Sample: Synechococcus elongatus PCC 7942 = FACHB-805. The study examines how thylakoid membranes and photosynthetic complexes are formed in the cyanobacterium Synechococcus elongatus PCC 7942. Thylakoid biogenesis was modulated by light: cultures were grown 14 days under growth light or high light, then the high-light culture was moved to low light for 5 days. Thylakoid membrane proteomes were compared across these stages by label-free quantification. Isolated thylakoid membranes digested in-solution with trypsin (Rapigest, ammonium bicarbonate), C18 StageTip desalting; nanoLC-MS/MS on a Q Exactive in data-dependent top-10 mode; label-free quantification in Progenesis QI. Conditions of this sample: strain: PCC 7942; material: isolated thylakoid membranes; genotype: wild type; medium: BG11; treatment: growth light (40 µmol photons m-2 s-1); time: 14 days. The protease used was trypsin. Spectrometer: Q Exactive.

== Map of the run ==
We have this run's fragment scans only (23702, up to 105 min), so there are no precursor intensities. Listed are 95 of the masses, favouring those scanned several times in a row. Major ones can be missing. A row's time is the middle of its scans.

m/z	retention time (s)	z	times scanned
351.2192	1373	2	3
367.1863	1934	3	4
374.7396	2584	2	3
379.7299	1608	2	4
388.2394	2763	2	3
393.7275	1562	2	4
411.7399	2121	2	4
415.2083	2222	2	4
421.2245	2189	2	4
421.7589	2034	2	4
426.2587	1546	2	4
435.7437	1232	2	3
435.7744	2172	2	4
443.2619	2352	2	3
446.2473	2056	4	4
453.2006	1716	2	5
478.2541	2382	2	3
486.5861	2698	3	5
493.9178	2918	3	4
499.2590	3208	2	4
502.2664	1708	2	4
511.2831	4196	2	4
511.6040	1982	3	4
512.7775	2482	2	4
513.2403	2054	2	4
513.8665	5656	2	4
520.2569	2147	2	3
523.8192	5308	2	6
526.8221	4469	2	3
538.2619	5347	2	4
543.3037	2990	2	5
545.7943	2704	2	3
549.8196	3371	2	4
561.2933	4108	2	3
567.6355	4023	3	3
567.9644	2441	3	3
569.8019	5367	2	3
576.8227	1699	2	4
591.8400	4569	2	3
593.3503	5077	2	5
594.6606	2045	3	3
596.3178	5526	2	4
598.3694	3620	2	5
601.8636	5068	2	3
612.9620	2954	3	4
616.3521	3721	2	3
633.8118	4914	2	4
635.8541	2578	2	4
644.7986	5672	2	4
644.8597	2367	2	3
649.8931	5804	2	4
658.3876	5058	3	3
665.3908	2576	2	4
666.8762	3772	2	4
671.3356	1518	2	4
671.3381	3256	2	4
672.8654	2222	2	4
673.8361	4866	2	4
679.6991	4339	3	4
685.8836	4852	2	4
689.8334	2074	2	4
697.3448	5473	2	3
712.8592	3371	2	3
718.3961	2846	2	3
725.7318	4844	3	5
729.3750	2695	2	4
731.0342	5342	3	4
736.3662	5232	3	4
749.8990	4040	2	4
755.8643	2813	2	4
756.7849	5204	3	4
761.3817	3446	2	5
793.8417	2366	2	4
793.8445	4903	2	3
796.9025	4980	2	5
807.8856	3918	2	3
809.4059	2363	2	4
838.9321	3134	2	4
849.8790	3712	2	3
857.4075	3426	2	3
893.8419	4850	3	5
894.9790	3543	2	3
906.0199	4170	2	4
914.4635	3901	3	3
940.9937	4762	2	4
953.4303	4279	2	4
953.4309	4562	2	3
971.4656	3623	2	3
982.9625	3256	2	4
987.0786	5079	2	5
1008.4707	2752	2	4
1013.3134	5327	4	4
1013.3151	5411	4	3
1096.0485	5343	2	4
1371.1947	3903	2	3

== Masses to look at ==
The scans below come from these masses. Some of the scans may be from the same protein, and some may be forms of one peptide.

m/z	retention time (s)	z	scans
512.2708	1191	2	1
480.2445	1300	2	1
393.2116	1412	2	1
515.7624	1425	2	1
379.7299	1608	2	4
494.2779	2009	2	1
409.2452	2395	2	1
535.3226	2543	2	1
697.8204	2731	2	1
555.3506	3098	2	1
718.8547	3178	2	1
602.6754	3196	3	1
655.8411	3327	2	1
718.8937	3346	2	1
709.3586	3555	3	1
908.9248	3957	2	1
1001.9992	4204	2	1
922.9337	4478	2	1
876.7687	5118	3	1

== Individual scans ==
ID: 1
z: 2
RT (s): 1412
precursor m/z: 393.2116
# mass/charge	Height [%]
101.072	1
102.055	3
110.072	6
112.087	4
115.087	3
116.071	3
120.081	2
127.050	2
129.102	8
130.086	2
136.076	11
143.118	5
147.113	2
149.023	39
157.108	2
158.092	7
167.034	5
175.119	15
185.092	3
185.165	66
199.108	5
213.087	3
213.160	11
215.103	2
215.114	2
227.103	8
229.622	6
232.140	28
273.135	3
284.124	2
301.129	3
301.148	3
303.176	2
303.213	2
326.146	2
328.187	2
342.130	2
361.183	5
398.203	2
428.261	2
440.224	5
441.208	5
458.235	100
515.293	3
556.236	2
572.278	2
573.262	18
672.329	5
Peptide candidates:
- LVDPEGR | 0.99
Peak assignments:
| m/z | ion |
|---|---|
| 102.055 | immonium E |
| 112.087 | immonium R-17 |
| 157.108 | y1-18 |
| 158.092 | y1-17 |
| 175.119 | y1 |
| 185.092 | int. DP-28 |
| 185.165 | a2 |
| 199.108 | int. PE-28 |
| 213.087 | int. DP |
| 213.160 | b2 |
| 215.103 | int. VD |
| 215.114 | y2-17 |
| 227.103 | int. PE |
| 229.622 | y4^2 |
| 232.140 | y2 |
| 284.124 | int. PEG |
| 328.187 | b3 |
| 342.130 | int. DPE |
| 361.183 | y3 |
| 440.224 | y4-18 |
| 441.208 | y4-17 |
| 458.235 | y4 |
| 556.236 | y5-17 |
| 573.262 | y5 |
| 672.329 | y6 |

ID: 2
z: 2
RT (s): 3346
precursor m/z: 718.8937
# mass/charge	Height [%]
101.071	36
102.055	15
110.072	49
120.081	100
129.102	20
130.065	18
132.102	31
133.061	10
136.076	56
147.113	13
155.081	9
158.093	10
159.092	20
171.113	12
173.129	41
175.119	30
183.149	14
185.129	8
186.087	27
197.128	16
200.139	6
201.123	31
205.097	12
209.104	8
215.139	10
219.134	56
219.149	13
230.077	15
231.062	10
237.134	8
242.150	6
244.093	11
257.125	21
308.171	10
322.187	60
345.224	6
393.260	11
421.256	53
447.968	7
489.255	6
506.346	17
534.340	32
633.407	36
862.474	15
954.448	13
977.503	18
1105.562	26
Peptide candidates:
- IAHVLVNDDQLSL | 0.99
Peak assignments:
| m/z | ion |
|---|---|
| 101.071 | immonium Q |
| 110.072 | immonium H |
| 132.102 | y1 |
| 185.129 | b2 |
| 201.123 | y2-18 |
| 209.104 | int. AH |
| 219.134 | y2 |
| 230.077 | int. ND |
| 231.062 | int. DD |
| 237.134 | int. HV |
| 242.150 | int. QL |
| 244.093 | int. DQ |
| 308.171 | int. AHV |
| 322.187 | b3 |
| 393.260 | a4 |
| 421.256 | b4 |
| 489.255 | b9^2 |
| 506.346 | a5 |
| 534.340 | b5 |
| 633.407 | b6 |
| 862.474 | b8 |
| 977.503 | b9 |
| 1105.562 | b10 |

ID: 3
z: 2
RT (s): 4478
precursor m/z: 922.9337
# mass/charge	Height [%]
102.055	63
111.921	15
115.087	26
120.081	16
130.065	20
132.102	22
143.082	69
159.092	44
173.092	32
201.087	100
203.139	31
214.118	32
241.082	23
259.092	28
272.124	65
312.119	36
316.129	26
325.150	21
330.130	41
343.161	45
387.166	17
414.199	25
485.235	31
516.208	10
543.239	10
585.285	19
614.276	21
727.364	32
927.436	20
Peptide candidates:
- AAAEAAELAEWEAEEAAL | 0.99
Peak assignments:
| m/z | ion |
|---|---|
| 102.055 | immonium E |
| 115.087 | a2 |
| 132.102 | y1 |
| 143.082 | b2 |
| 159.092 | immonium W |
| 173.092 | int. AE-28 |
| 201.087 | int. AE |
| 203.139 | y2 |
| 214.118 | b3 |
| 241.082 | int. EE-18 |
| 259.092 | int. EE |
| 272.124 | int. AAE |
| 312.119 | int. EAE-18 |
| 316.129 | int. EW |
| 325.150 | b4-18 |
| 330.130 | int. EAE |
| 343.161 | b4 |
| 387.166 | int. AEW |
| 414.199 | b5 |
| 485.235 | b6 |
| 516.208 | int. AEWE |
| 585.285 | y6-18 |
| 614.276 | b7 |
| 727.364 | b8 |
| 927.436 | b10 |

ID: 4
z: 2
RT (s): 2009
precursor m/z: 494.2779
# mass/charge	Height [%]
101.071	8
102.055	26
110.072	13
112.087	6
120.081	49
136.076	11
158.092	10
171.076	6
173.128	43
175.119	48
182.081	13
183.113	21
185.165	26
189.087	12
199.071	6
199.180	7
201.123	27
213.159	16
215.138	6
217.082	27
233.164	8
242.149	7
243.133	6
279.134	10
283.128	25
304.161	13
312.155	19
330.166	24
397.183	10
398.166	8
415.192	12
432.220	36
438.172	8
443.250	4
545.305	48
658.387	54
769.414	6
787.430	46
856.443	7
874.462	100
Peptide candidates:
- ISELIQER | 0.99
Peak assignments:
| m/z | ion |
|---|---|
| 101.071 | immonium Q |
| 102.055 | immonium E |
| 112.087 | immonium R-17 |
| 158.092 | y1-17 |
| 173.128 | a2 |
| 175.119 | y1 |
| 183.113 | b2-18 |
| 189.087 | int. SE-28 |
| 199.071 | int. SE-18 |
| 201.123 | b2 |
| 215.138 | int. EL-28 |
| 217.082 | int. SE |
| 242.149 | int. IQ |
| 243.133 | int. EL |
| 304.161 | y2 |
| 312.155 | b3-18 |
| 330.166 | b3 |
| 415.192 | y3-17 |
| 432.220 | y3 |
| 443.250 | b4 |
| 545.305 | y4 |
| 658.387 | y5 |
| 769.414 | y6-18 |
| 787.430 | y6 |
| 856.443 | y7-18 |
| 874.462 | y7 |

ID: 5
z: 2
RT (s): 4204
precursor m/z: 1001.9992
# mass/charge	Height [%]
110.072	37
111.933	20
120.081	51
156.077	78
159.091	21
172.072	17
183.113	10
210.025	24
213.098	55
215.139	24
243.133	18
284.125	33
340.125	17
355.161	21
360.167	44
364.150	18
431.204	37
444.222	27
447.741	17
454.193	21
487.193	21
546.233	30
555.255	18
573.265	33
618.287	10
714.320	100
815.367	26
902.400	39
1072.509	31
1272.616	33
Peptide candidates: no confident match

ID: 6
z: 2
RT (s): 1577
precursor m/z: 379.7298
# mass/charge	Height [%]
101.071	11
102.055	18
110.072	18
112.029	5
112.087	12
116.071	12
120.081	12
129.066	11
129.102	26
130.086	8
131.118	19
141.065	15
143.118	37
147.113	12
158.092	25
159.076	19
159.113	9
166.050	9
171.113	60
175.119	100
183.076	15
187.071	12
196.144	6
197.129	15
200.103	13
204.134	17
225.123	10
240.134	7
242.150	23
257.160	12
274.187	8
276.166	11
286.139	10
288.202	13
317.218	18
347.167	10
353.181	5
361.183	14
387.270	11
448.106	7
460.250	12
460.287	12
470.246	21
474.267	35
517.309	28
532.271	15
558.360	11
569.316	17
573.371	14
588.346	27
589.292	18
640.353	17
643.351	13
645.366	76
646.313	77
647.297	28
Peptide candidates:
- LGAGSVVR | 0.95
Peak assignments:
| m/z | ion |
|---|---|
| 112.087 | immonium R-17 |
| 143.118 | a2 |
| 158.092 | y1-17 |
| 171.113 | b2 |
| 175.119 | y1 |
| 242.150 | b3 |
| 257.160 | y2-17 |
| 274.187 | y2 |
| 460.287 | y4 |
| 517.309 | y5 |
| 588.346 | y6 |
| 645.366 | y7 |

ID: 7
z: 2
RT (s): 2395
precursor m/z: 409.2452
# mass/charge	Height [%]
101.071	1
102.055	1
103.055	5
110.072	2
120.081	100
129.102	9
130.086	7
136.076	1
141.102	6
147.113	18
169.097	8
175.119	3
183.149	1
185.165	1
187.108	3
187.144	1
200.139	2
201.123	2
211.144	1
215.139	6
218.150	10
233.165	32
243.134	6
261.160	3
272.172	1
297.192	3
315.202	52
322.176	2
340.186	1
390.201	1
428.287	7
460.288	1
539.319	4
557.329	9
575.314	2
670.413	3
Peptide candidates:
- FIELPAK | 0.99
Peak assignments:
| m/z | ion |
|---|---|
| 102.055 | immonium E |
| 120.081 | immonium F |
| 129.102 | y1-18 |
| 130.086 | y1-17 |
| 141.102 | int. PA-28 |
| 147.113 | y1 |
| 169.097 | int. PA |
| 183.149 | int. LP-28 |
| 200.139 | y2-18 |
| 201.123 | y2-17 |
| 211.144 | int. LP |
| 215.139 | int. IE-28 |
| 218.150 | y2 |
| 233.165 | a2 |
| 243.134 | int. IE |
| 261.160 | b2 |
| 297.192 | y3-18 |
| 315.202 | y3 |
| 322.176 | int. ELP-18 |
| 340.186 | int. ELP |
| 390.201 | b3 |
| 428.287 | y4 |
| 539.319 | y5-18 |
| 557.329 | y5 |
| 670.413 | y6 |

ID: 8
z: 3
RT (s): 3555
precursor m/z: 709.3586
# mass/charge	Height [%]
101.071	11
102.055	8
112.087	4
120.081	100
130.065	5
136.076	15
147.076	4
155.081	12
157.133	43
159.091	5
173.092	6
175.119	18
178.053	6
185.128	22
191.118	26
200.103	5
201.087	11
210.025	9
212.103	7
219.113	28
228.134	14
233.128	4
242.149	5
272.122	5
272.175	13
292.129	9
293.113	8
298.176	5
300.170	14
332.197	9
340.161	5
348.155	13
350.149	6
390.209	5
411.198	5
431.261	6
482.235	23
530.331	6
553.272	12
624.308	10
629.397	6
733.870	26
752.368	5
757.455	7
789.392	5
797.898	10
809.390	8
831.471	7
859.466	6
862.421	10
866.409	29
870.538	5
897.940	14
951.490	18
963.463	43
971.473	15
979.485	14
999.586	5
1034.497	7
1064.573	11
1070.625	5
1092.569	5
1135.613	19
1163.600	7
Peptide candidates: no reliable match

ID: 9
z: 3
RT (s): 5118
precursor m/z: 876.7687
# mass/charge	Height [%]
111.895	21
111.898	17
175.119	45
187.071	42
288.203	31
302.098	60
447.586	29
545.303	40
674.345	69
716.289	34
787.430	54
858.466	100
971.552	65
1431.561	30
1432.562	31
Peptide candidates:
- DADLDVKEDEADDLLLAIEQELR | 0.90
Peak assignments:
| m/z | ion |
|---|---|
| 175.119 | y1 |
| 187.071 | b2 |
| 288.203 | y2 |
| 302.098 | b3 |
| 545.303 | y4 |
| 674.345 | y5 |
| 716.289 | b13^2 |
| 787.430 | y6 |
| 858.466 | y7 |
| 971.552 | y8 |
| 1431.561 | b13 |
| 1432.562 | b13 13C |

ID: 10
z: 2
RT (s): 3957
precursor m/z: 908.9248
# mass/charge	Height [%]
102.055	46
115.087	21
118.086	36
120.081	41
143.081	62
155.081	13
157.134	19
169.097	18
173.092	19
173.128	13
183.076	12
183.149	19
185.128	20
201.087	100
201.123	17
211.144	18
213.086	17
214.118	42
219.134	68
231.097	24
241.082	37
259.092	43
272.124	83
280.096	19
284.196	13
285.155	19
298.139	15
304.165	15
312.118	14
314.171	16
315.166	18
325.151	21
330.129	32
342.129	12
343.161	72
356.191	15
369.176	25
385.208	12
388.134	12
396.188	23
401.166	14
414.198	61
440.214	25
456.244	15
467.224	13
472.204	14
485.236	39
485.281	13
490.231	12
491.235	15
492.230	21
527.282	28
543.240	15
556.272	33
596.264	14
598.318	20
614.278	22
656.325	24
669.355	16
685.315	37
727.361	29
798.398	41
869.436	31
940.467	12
Peptide candidates:
- AAAEAAAELAAAEAEEETV | 0.99
Peak assignments:
| m/z | ion |
|---|---|
| 102.055 | immonium E |
| 115.087 | a2 |
| 118.086 | y1 |
| 143.081 | b2 |
| 201.123 | y2-18 |
| 214.118 | b3 |
| 219.134 | y2 |
| 272.124 | int. AAE |
| 312.118 | int. EAE-18 |
| 314.171 | int. AEL |
| 315.166 | a4 |
| 325.151 | b4-18 |
| 330.129 | int. EAE |
| 343.161 | b4 |
| 385.208 | int. AAEL |
| 388.134 | int. EEE |
| 396.188 | b5-18 |
| 401.166 | int. AEAE |
| 414.198 | b5 |
| 467.224 | b6-18 |
| 485.236 | b6 |
| 556.272 | b7 |
| 685.315 | b8 |
| 798.398 | b9 |
| 869.436 | b10 |
| 940.467 | b11 |

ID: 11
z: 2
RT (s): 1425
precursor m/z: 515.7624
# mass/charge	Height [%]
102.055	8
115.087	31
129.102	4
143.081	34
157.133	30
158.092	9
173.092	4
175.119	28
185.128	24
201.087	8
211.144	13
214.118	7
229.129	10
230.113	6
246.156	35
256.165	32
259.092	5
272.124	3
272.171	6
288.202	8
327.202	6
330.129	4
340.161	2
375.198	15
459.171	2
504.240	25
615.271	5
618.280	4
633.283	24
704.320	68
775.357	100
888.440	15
Peptide candidates:
- AAIAAEEEAR | 0.99
Peak assignments:
| m/z | ion |
|---|---|
| 102.055 | immonium E |
| 115.087 | a2 |
| 143.081 | b2 |
| 157.133 | int. AI-28 |
| 158.092 | y1-17 |
| 173.092 | int. AE-28 |
| 175.119 | y1 |
| 185.128 | int. AI |
| 201.087 | int. AE |
| 229.129 | y2-17 |
| 246.156 | y2 |
| 256.165 | b3 |
| 259.092 | int. EE |
| 272.124 | int. AAE |
| 327.202 | b4 |
| 330.129 | int. AEE |
| 375.198 | y3 |
| 459.171 | int. AEEE |
| 504.240 | y4 |
| 615.271 | y5-18 |
| 633.283 | y5 |
| 704.320 | y6 |
| 775.357 | y7 |
| 888.440 | y8 |

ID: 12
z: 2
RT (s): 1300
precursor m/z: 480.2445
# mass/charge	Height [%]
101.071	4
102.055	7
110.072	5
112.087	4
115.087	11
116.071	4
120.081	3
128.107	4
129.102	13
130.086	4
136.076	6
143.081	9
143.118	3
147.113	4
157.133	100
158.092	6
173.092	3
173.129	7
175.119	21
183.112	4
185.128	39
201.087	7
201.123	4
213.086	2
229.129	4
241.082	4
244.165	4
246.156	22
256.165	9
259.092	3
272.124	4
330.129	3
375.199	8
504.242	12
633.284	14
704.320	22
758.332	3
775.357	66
Against scan 11, this peptide measures about 71.04 Da lighter. Shared peaks include scan 11's y1, y2, y3, y4, y5, y6 and y7. Shifted by that mass: that scan's b3 to 185.128 (b2 here), b4 to 256.165 (b3 here).
Peptide candidates:
- AIAAEEEAR | 0.99
Peak assignments:
| m/z | ion |
|---|---|
| 102.055 | immonium E |
| 112.087 | immonium R-17 |
| 115.087 | int. AA-28 |
| 143.081 | int. AA |
| 157.133 | a2 |
| 158.092 | y1-17 |
| 173.092 | int. AE-28 |
| 175.119 | y1 |
| 185.128 | b2 |
| 201.087 | int. AE |
| 229.129 | y2-17 |
| 241.082 | int. EE-18 |
| 246.156 | y2 |
| 256.165 | b3 |
| 259.092 | int. EE |
| 272.124 | int. AAE |
| 330.129 | int. AEE |
| 375.199 | y3 |
| 504.242 | y4 |
| 633.284 | y5 |
| 704.320 | y6 |
| 758.332 | y7-17 |
| 775.357 | y7 |

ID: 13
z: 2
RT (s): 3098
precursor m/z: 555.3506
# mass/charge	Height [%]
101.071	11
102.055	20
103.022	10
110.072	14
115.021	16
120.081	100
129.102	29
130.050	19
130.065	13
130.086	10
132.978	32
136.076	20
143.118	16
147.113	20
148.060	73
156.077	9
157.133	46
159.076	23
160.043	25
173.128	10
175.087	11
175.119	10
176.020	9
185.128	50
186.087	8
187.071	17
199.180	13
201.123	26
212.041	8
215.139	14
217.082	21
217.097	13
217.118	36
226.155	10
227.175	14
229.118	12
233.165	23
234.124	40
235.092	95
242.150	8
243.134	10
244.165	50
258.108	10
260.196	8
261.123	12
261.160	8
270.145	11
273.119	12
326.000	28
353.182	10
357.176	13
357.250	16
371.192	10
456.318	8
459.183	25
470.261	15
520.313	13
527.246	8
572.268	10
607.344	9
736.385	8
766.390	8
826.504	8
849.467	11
Peptide candidates:
- LAVEQIVLPK | 0.99
Peak assignments:
| m/z | ion |
|---|---|
| 101.071 | immonium Q |
| 102.055 | immonium E |
| 129.102 | y1-18 |
| 130.086 | y1-17 |
| 147.113 | y1 |
| 157.133 | a2 |
| 185.128 | b2 |
| 226.155 | y2-18 |
| 244.165 | y2 |
| 357.250 | y3 |
| 456.318 | y4 |
| 826.504 | y7 |

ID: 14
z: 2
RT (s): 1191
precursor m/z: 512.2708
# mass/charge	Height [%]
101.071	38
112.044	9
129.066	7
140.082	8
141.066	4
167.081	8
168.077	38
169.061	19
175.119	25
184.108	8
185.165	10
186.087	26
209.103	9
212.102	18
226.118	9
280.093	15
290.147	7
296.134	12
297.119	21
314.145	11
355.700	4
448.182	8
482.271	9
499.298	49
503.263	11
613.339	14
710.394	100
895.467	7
Peptide candidates:
- QGQPNPQVR | 0.99
Peak assignments:
| m/z | ion |
|---|---|
| 101.071 | a1 |
| 168.077 | b2-18 |
| 169.061 | b2-17 |
| 175.119 | y1 |
| 184.108 | int. PN-28 |
| 186.087 | b2 |
| 212.102 | int. PN |
| 226.118 | int. QP |
| 296.134 | b3-18 |
| 297.119 | b3-17 |
| 314.145 | b3 |
| 355.700 | y6^2 |
| 482.271 | y4-17 |
| 499.298 | y4 |
| 503.263 | prec-18^2 |
| 613.339 | y5 |
| 710.394 | y6 |
| 895.467 | y8 |

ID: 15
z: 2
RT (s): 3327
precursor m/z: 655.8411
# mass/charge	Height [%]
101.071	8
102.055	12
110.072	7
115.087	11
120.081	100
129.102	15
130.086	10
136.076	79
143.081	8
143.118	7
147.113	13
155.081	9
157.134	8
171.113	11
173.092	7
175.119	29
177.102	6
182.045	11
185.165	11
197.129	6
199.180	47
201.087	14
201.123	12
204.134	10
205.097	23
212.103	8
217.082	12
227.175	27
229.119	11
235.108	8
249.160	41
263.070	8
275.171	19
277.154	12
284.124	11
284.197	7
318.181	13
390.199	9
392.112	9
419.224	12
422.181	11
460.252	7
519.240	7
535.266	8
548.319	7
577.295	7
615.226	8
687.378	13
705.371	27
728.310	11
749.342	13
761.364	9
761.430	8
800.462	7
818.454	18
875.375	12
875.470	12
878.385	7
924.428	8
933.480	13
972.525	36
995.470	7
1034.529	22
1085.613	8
Peptide candidates:
- IYTDLGLLSC(+57.02)R | 0.95
Peak assignments:
| m/z | ion |
|---|---|
| 136.076 | immonium Y |
| 175.119 | y1 |
| 249.160 | a2 |
| 277.154 | b2 |
| 284.197 | int. LGL |
| 422.181 | y3 |
| 535.266 | y4 |
| 705.371 | y6 |
| 818.454 | y7 |
| 933.480 | y8 |
| 1034.529 | y9 |

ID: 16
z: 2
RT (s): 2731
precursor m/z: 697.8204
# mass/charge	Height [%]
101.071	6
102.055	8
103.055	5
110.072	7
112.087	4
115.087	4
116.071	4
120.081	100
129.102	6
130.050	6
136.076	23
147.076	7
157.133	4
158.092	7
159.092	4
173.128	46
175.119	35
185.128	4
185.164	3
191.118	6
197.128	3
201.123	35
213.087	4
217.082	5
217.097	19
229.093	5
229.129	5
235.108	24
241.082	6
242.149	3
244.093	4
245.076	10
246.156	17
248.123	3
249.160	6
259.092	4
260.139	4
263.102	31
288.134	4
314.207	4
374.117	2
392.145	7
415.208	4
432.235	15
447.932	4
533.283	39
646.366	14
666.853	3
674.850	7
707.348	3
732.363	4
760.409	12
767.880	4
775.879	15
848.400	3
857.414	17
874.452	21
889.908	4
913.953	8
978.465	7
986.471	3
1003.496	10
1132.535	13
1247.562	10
Peptide candidates:
- FDEENNITWAR | 0.99
Peak assignments:
| m/z | ion |
|---|---|
| 102.055 | immonium E |
| 112.087 | immonium R-17 |
| 120.081 | immonium F |
| 158.092 | y1-17 |
| 159.092 | immonium W |
| 175.119 | y1 |
| 217.082 | int. DE-28 |
| 229.093 | int. NN |
| 229.129 | y2-17 |
| 235.108 | a2 |
| 241.082 | int. EE-18 |
| 244.093 | int. EN |
| 245.076 | int. DE |
| 246.156 | y2 |
| 259.092 | int. EE |
| 260.139 | int. TW-28 |
| 263.102 | b2 |
| 288.134 | int. TW |
| 374.117 | int. DEE |
| 392.145 | b3 |
| 415.208 | y3-17 |
| 432.235 | y3 |
| 533.283 | y4 |
| 646.366 | y5 |
| 760.409 | y6 |
| 874.452 | y7 |
| 986.471 | y8-17 |
| 1003.496 | y8 |
| 1132.535 | y9 |
| 1247.562 | y10 |

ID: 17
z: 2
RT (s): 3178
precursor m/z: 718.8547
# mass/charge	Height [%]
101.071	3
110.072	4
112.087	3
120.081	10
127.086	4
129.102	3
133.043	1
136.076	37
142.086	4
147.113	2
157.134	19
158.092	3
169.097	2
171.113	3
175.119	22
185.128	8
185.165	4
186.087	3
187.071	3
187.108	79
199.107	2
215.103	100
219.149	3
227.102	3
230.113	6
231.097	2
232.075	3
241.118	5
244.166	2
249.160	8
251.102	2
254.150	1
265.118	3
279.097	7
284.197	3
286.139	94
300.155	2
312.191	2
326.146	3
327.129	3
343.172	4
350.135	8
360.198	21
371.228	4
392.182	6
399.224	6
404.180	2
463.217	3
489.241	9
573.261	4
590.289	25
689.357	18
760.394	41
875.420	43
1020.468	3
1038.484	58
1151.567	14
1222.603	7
Peptide candidates:
- DVALYDAVTEGQR | 0.99
Peak assignments:
| m/z | ion |
|---|---|
| 101.071 | immonium Q |
| 112.087 | immonium R-17 |
| 136.076 | immonium Y |
| 157.134 | int. AL-28 |
| 158.092 | y1-17 |
| 171.113 | int. VA |
| 175.119 | y1 |
| 185.128 | int. AL |
| 186.087 | int. GQ |
| 187.071 | int. DA |
| 187.108 | a2 |
| 215.103 | b2 |
| 231.097 | int. TE |
| 251.102 | int. YD-28 |
| 279.097 | int. YD |
| 284.197 | int. VAL |
| 286.139 | b3 |
| 343.172 | y3-17 |
| 350.135 | int. YDA |
| 360.198 | y3 |
| 371.228 | a4 |
| 392.182 | int. LYD |
| 399.224 | b4 |
| 463.217 | int. ALYD |
| 489.241 | y4 |
| 573.261 | y5-17 |
| 590.289 | y5 |
| 689.357 | y6 |
| 760.394 | y7 |
| 875.420 | y8 |
| 1020.468 | y9-18 |
| 1038.484 | y9 |
| 1151.567 | y10 |
| 1222.603 | y11 |

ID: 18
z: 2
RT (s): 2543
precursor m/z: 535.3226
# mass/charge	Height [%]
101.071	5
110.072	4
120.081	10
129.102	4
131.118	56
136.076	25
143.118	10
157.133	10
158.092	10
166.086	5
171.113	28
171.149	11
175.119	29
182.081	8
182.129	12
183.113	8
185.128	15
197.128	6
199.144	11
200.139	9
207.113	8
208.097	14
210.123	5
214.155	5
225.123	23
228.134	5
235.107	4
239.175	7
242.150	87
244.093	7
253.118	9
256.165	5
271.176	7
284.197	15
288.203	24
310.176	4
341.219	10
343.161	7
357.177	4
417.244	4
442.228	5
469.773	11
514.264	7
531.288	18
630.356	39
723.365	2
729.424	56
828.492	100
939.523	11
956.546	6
Peptide candidates:
- IQVVVNELR | 0.99
Peak assignments:
| m/z | ion |
|---|---|
| 101.071 | immonium Q |
| 158.092 | y1-17 |
| 171.149 | int. VV-28 |
| 175.119 | y1 |
| 199.144 | int. VV |
| 200.139 | int. QV-28 |
| 214.155 | a2 |
| 225.123 | b2-17 |
| 228.134 | int. QV |
| 242.150 | b2 |
| 244.093 | int. NE |
| 271.176 | y2-17 |
| 288.203 | y2 |
| 341.219 | b3 |
| 343.161 | int. VNE |
| 357.177 | int. NEL |
| 417.244 | y3 |
| 442.228 | int. VVNE |
| 469.773 | y8-18^2 |
| 514.264 | y4-17 |
| 531.288 | y4 |
| 630.356 | y5 |
| 729.424 | y6 |
| 828.492 | y7 |
| 939.523 | y8-17 |
| 956.546 | y8 |

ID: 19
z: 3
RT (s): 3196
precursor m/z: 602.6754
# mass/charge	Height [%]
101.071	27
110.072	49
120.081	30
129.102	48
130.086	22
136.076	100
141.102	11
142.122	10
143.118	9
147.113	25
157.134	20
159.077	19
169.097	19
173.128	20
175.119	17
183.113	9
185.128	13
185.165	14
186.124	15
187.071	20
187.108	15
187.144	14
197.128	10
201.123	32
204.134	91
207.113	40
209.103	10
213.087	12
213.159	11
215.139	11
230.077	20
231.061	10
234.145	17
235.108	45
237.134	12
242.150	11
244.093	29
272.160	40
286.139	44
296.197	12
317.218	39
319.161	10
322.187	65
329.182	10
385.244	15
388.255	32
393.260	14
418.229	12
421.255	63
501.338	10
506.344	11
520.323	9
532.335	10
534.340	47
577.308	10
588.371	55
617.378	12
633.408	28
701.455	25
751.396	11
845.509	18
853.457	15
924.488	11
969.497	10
Against scan 2, this peptide measures about 369.23 Da heavier. Shared peaks include that scan's b2, b3, b4, b5 and b6. Moved by the same mass: that scan's y1 to 501.338 (y5 here), y2 to 588.371 (y6 here).
Peptide candidates:
- IAHVLVNDDQLSLAIGK | 0.99
Peak assignments:
| m/z | ion |
|---|---|
| 101.071 | immonium Q |
| 110.072 | immonium H |
| 129.102 | y1-18 |
| 130.086 | y1-17 |
| 147.113 | y1 |
| 157.134 | a2 |
| 185.128 | b2 |
| 186.124 | y2-18 |
| 187.108 | y2-17 |
| 204.134 | y2 |
| 242.150 | int. AIG |
| 272.160 | int. SLA |
| 317.218 | y3 |
| 322.187 | b3 |
| 329.182 | int. QLS |
| 385.244 | int. LSLA |
| 388.255 | y4 |
| 393.260 | a4 |
| 421.255 | b4 |
| 501.338 | y5 |
| 506.344 | a5 |
| 534.340 | b5 |
| 588.371 | y6 |
| 633.408 | b6 |
| 701.455 | y7 |
Probably mixed in: YAAFGYLVDGK/2 at m/z 602.31, with b2 235.108, y3 319.161, y4 418.229, y7 751.396, y9 969.497

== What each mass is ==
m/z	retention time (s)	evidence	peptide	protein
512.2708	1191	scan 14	QGQPNPQVR	Single-stranded nucleic acid binding R3H (Q31QL2)
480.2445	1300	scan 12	AIAAEEEAR	nusA
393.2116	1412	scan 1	LVDPEGR	nusA
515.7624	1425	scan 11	AAIAAEEEAR	nusA
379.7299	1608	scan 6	LGAGSVVR	ppk
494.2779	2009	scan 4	ISELIQER	nusA
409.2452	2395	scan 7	FIELPAK	ppk
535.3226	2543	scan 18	IQVVVNELR	nusA
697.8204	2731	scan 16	FDEENNITWAR	ppk
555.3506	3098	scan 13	LAVEQIVLPK	Single-stranded nucleic acid binding R3H (Q31QL2)
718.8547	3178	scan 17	DVALYDAVTEGQR	nusA
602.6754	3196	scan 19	IAHVLVNDDQLSLAIGK	nusA
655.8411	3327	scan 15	IYTDLGLLSC(+57.02)R	ppk
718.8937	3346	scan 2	IAHVLVNDDQLSL	nusA
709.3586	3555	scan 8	unknown	-
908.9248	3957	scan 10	AAAEAAAELAAAEAEEETV	nusA
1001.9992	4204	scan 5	unknown	-
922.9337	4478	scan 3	AAAEAAELAEWEAEEAAL	nusA
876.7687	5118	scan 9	DADLDVKEDEADDLLLAIEQELR	ppk

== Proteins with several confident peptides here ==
- Scans 1, 2, 3, 4, 10, 11, 12, 17, 18 and 19: 10 peptides of Transcription termination/antitermination protein NusA (nusA, Q31LL7). These scans cover residues 289-297, 328-351, 371-391 and 395-441 of its 441 residues.
- Scans 6, 7, 9, 15 and 16: 5 peptides of Polyphosphate kinase (ppk, Q31MX3). These scans cover residues 208-214, 258-280, 284-291, 451-461 and 512-522 of its 731 residues.
- Scans 13 and 14: 2 peptides of Single-stranded nucleic acid binding R3H (Synpcc7942_0625, Q31QL2). These scans cover residues 329-337 and 535-544 of its 588 residues.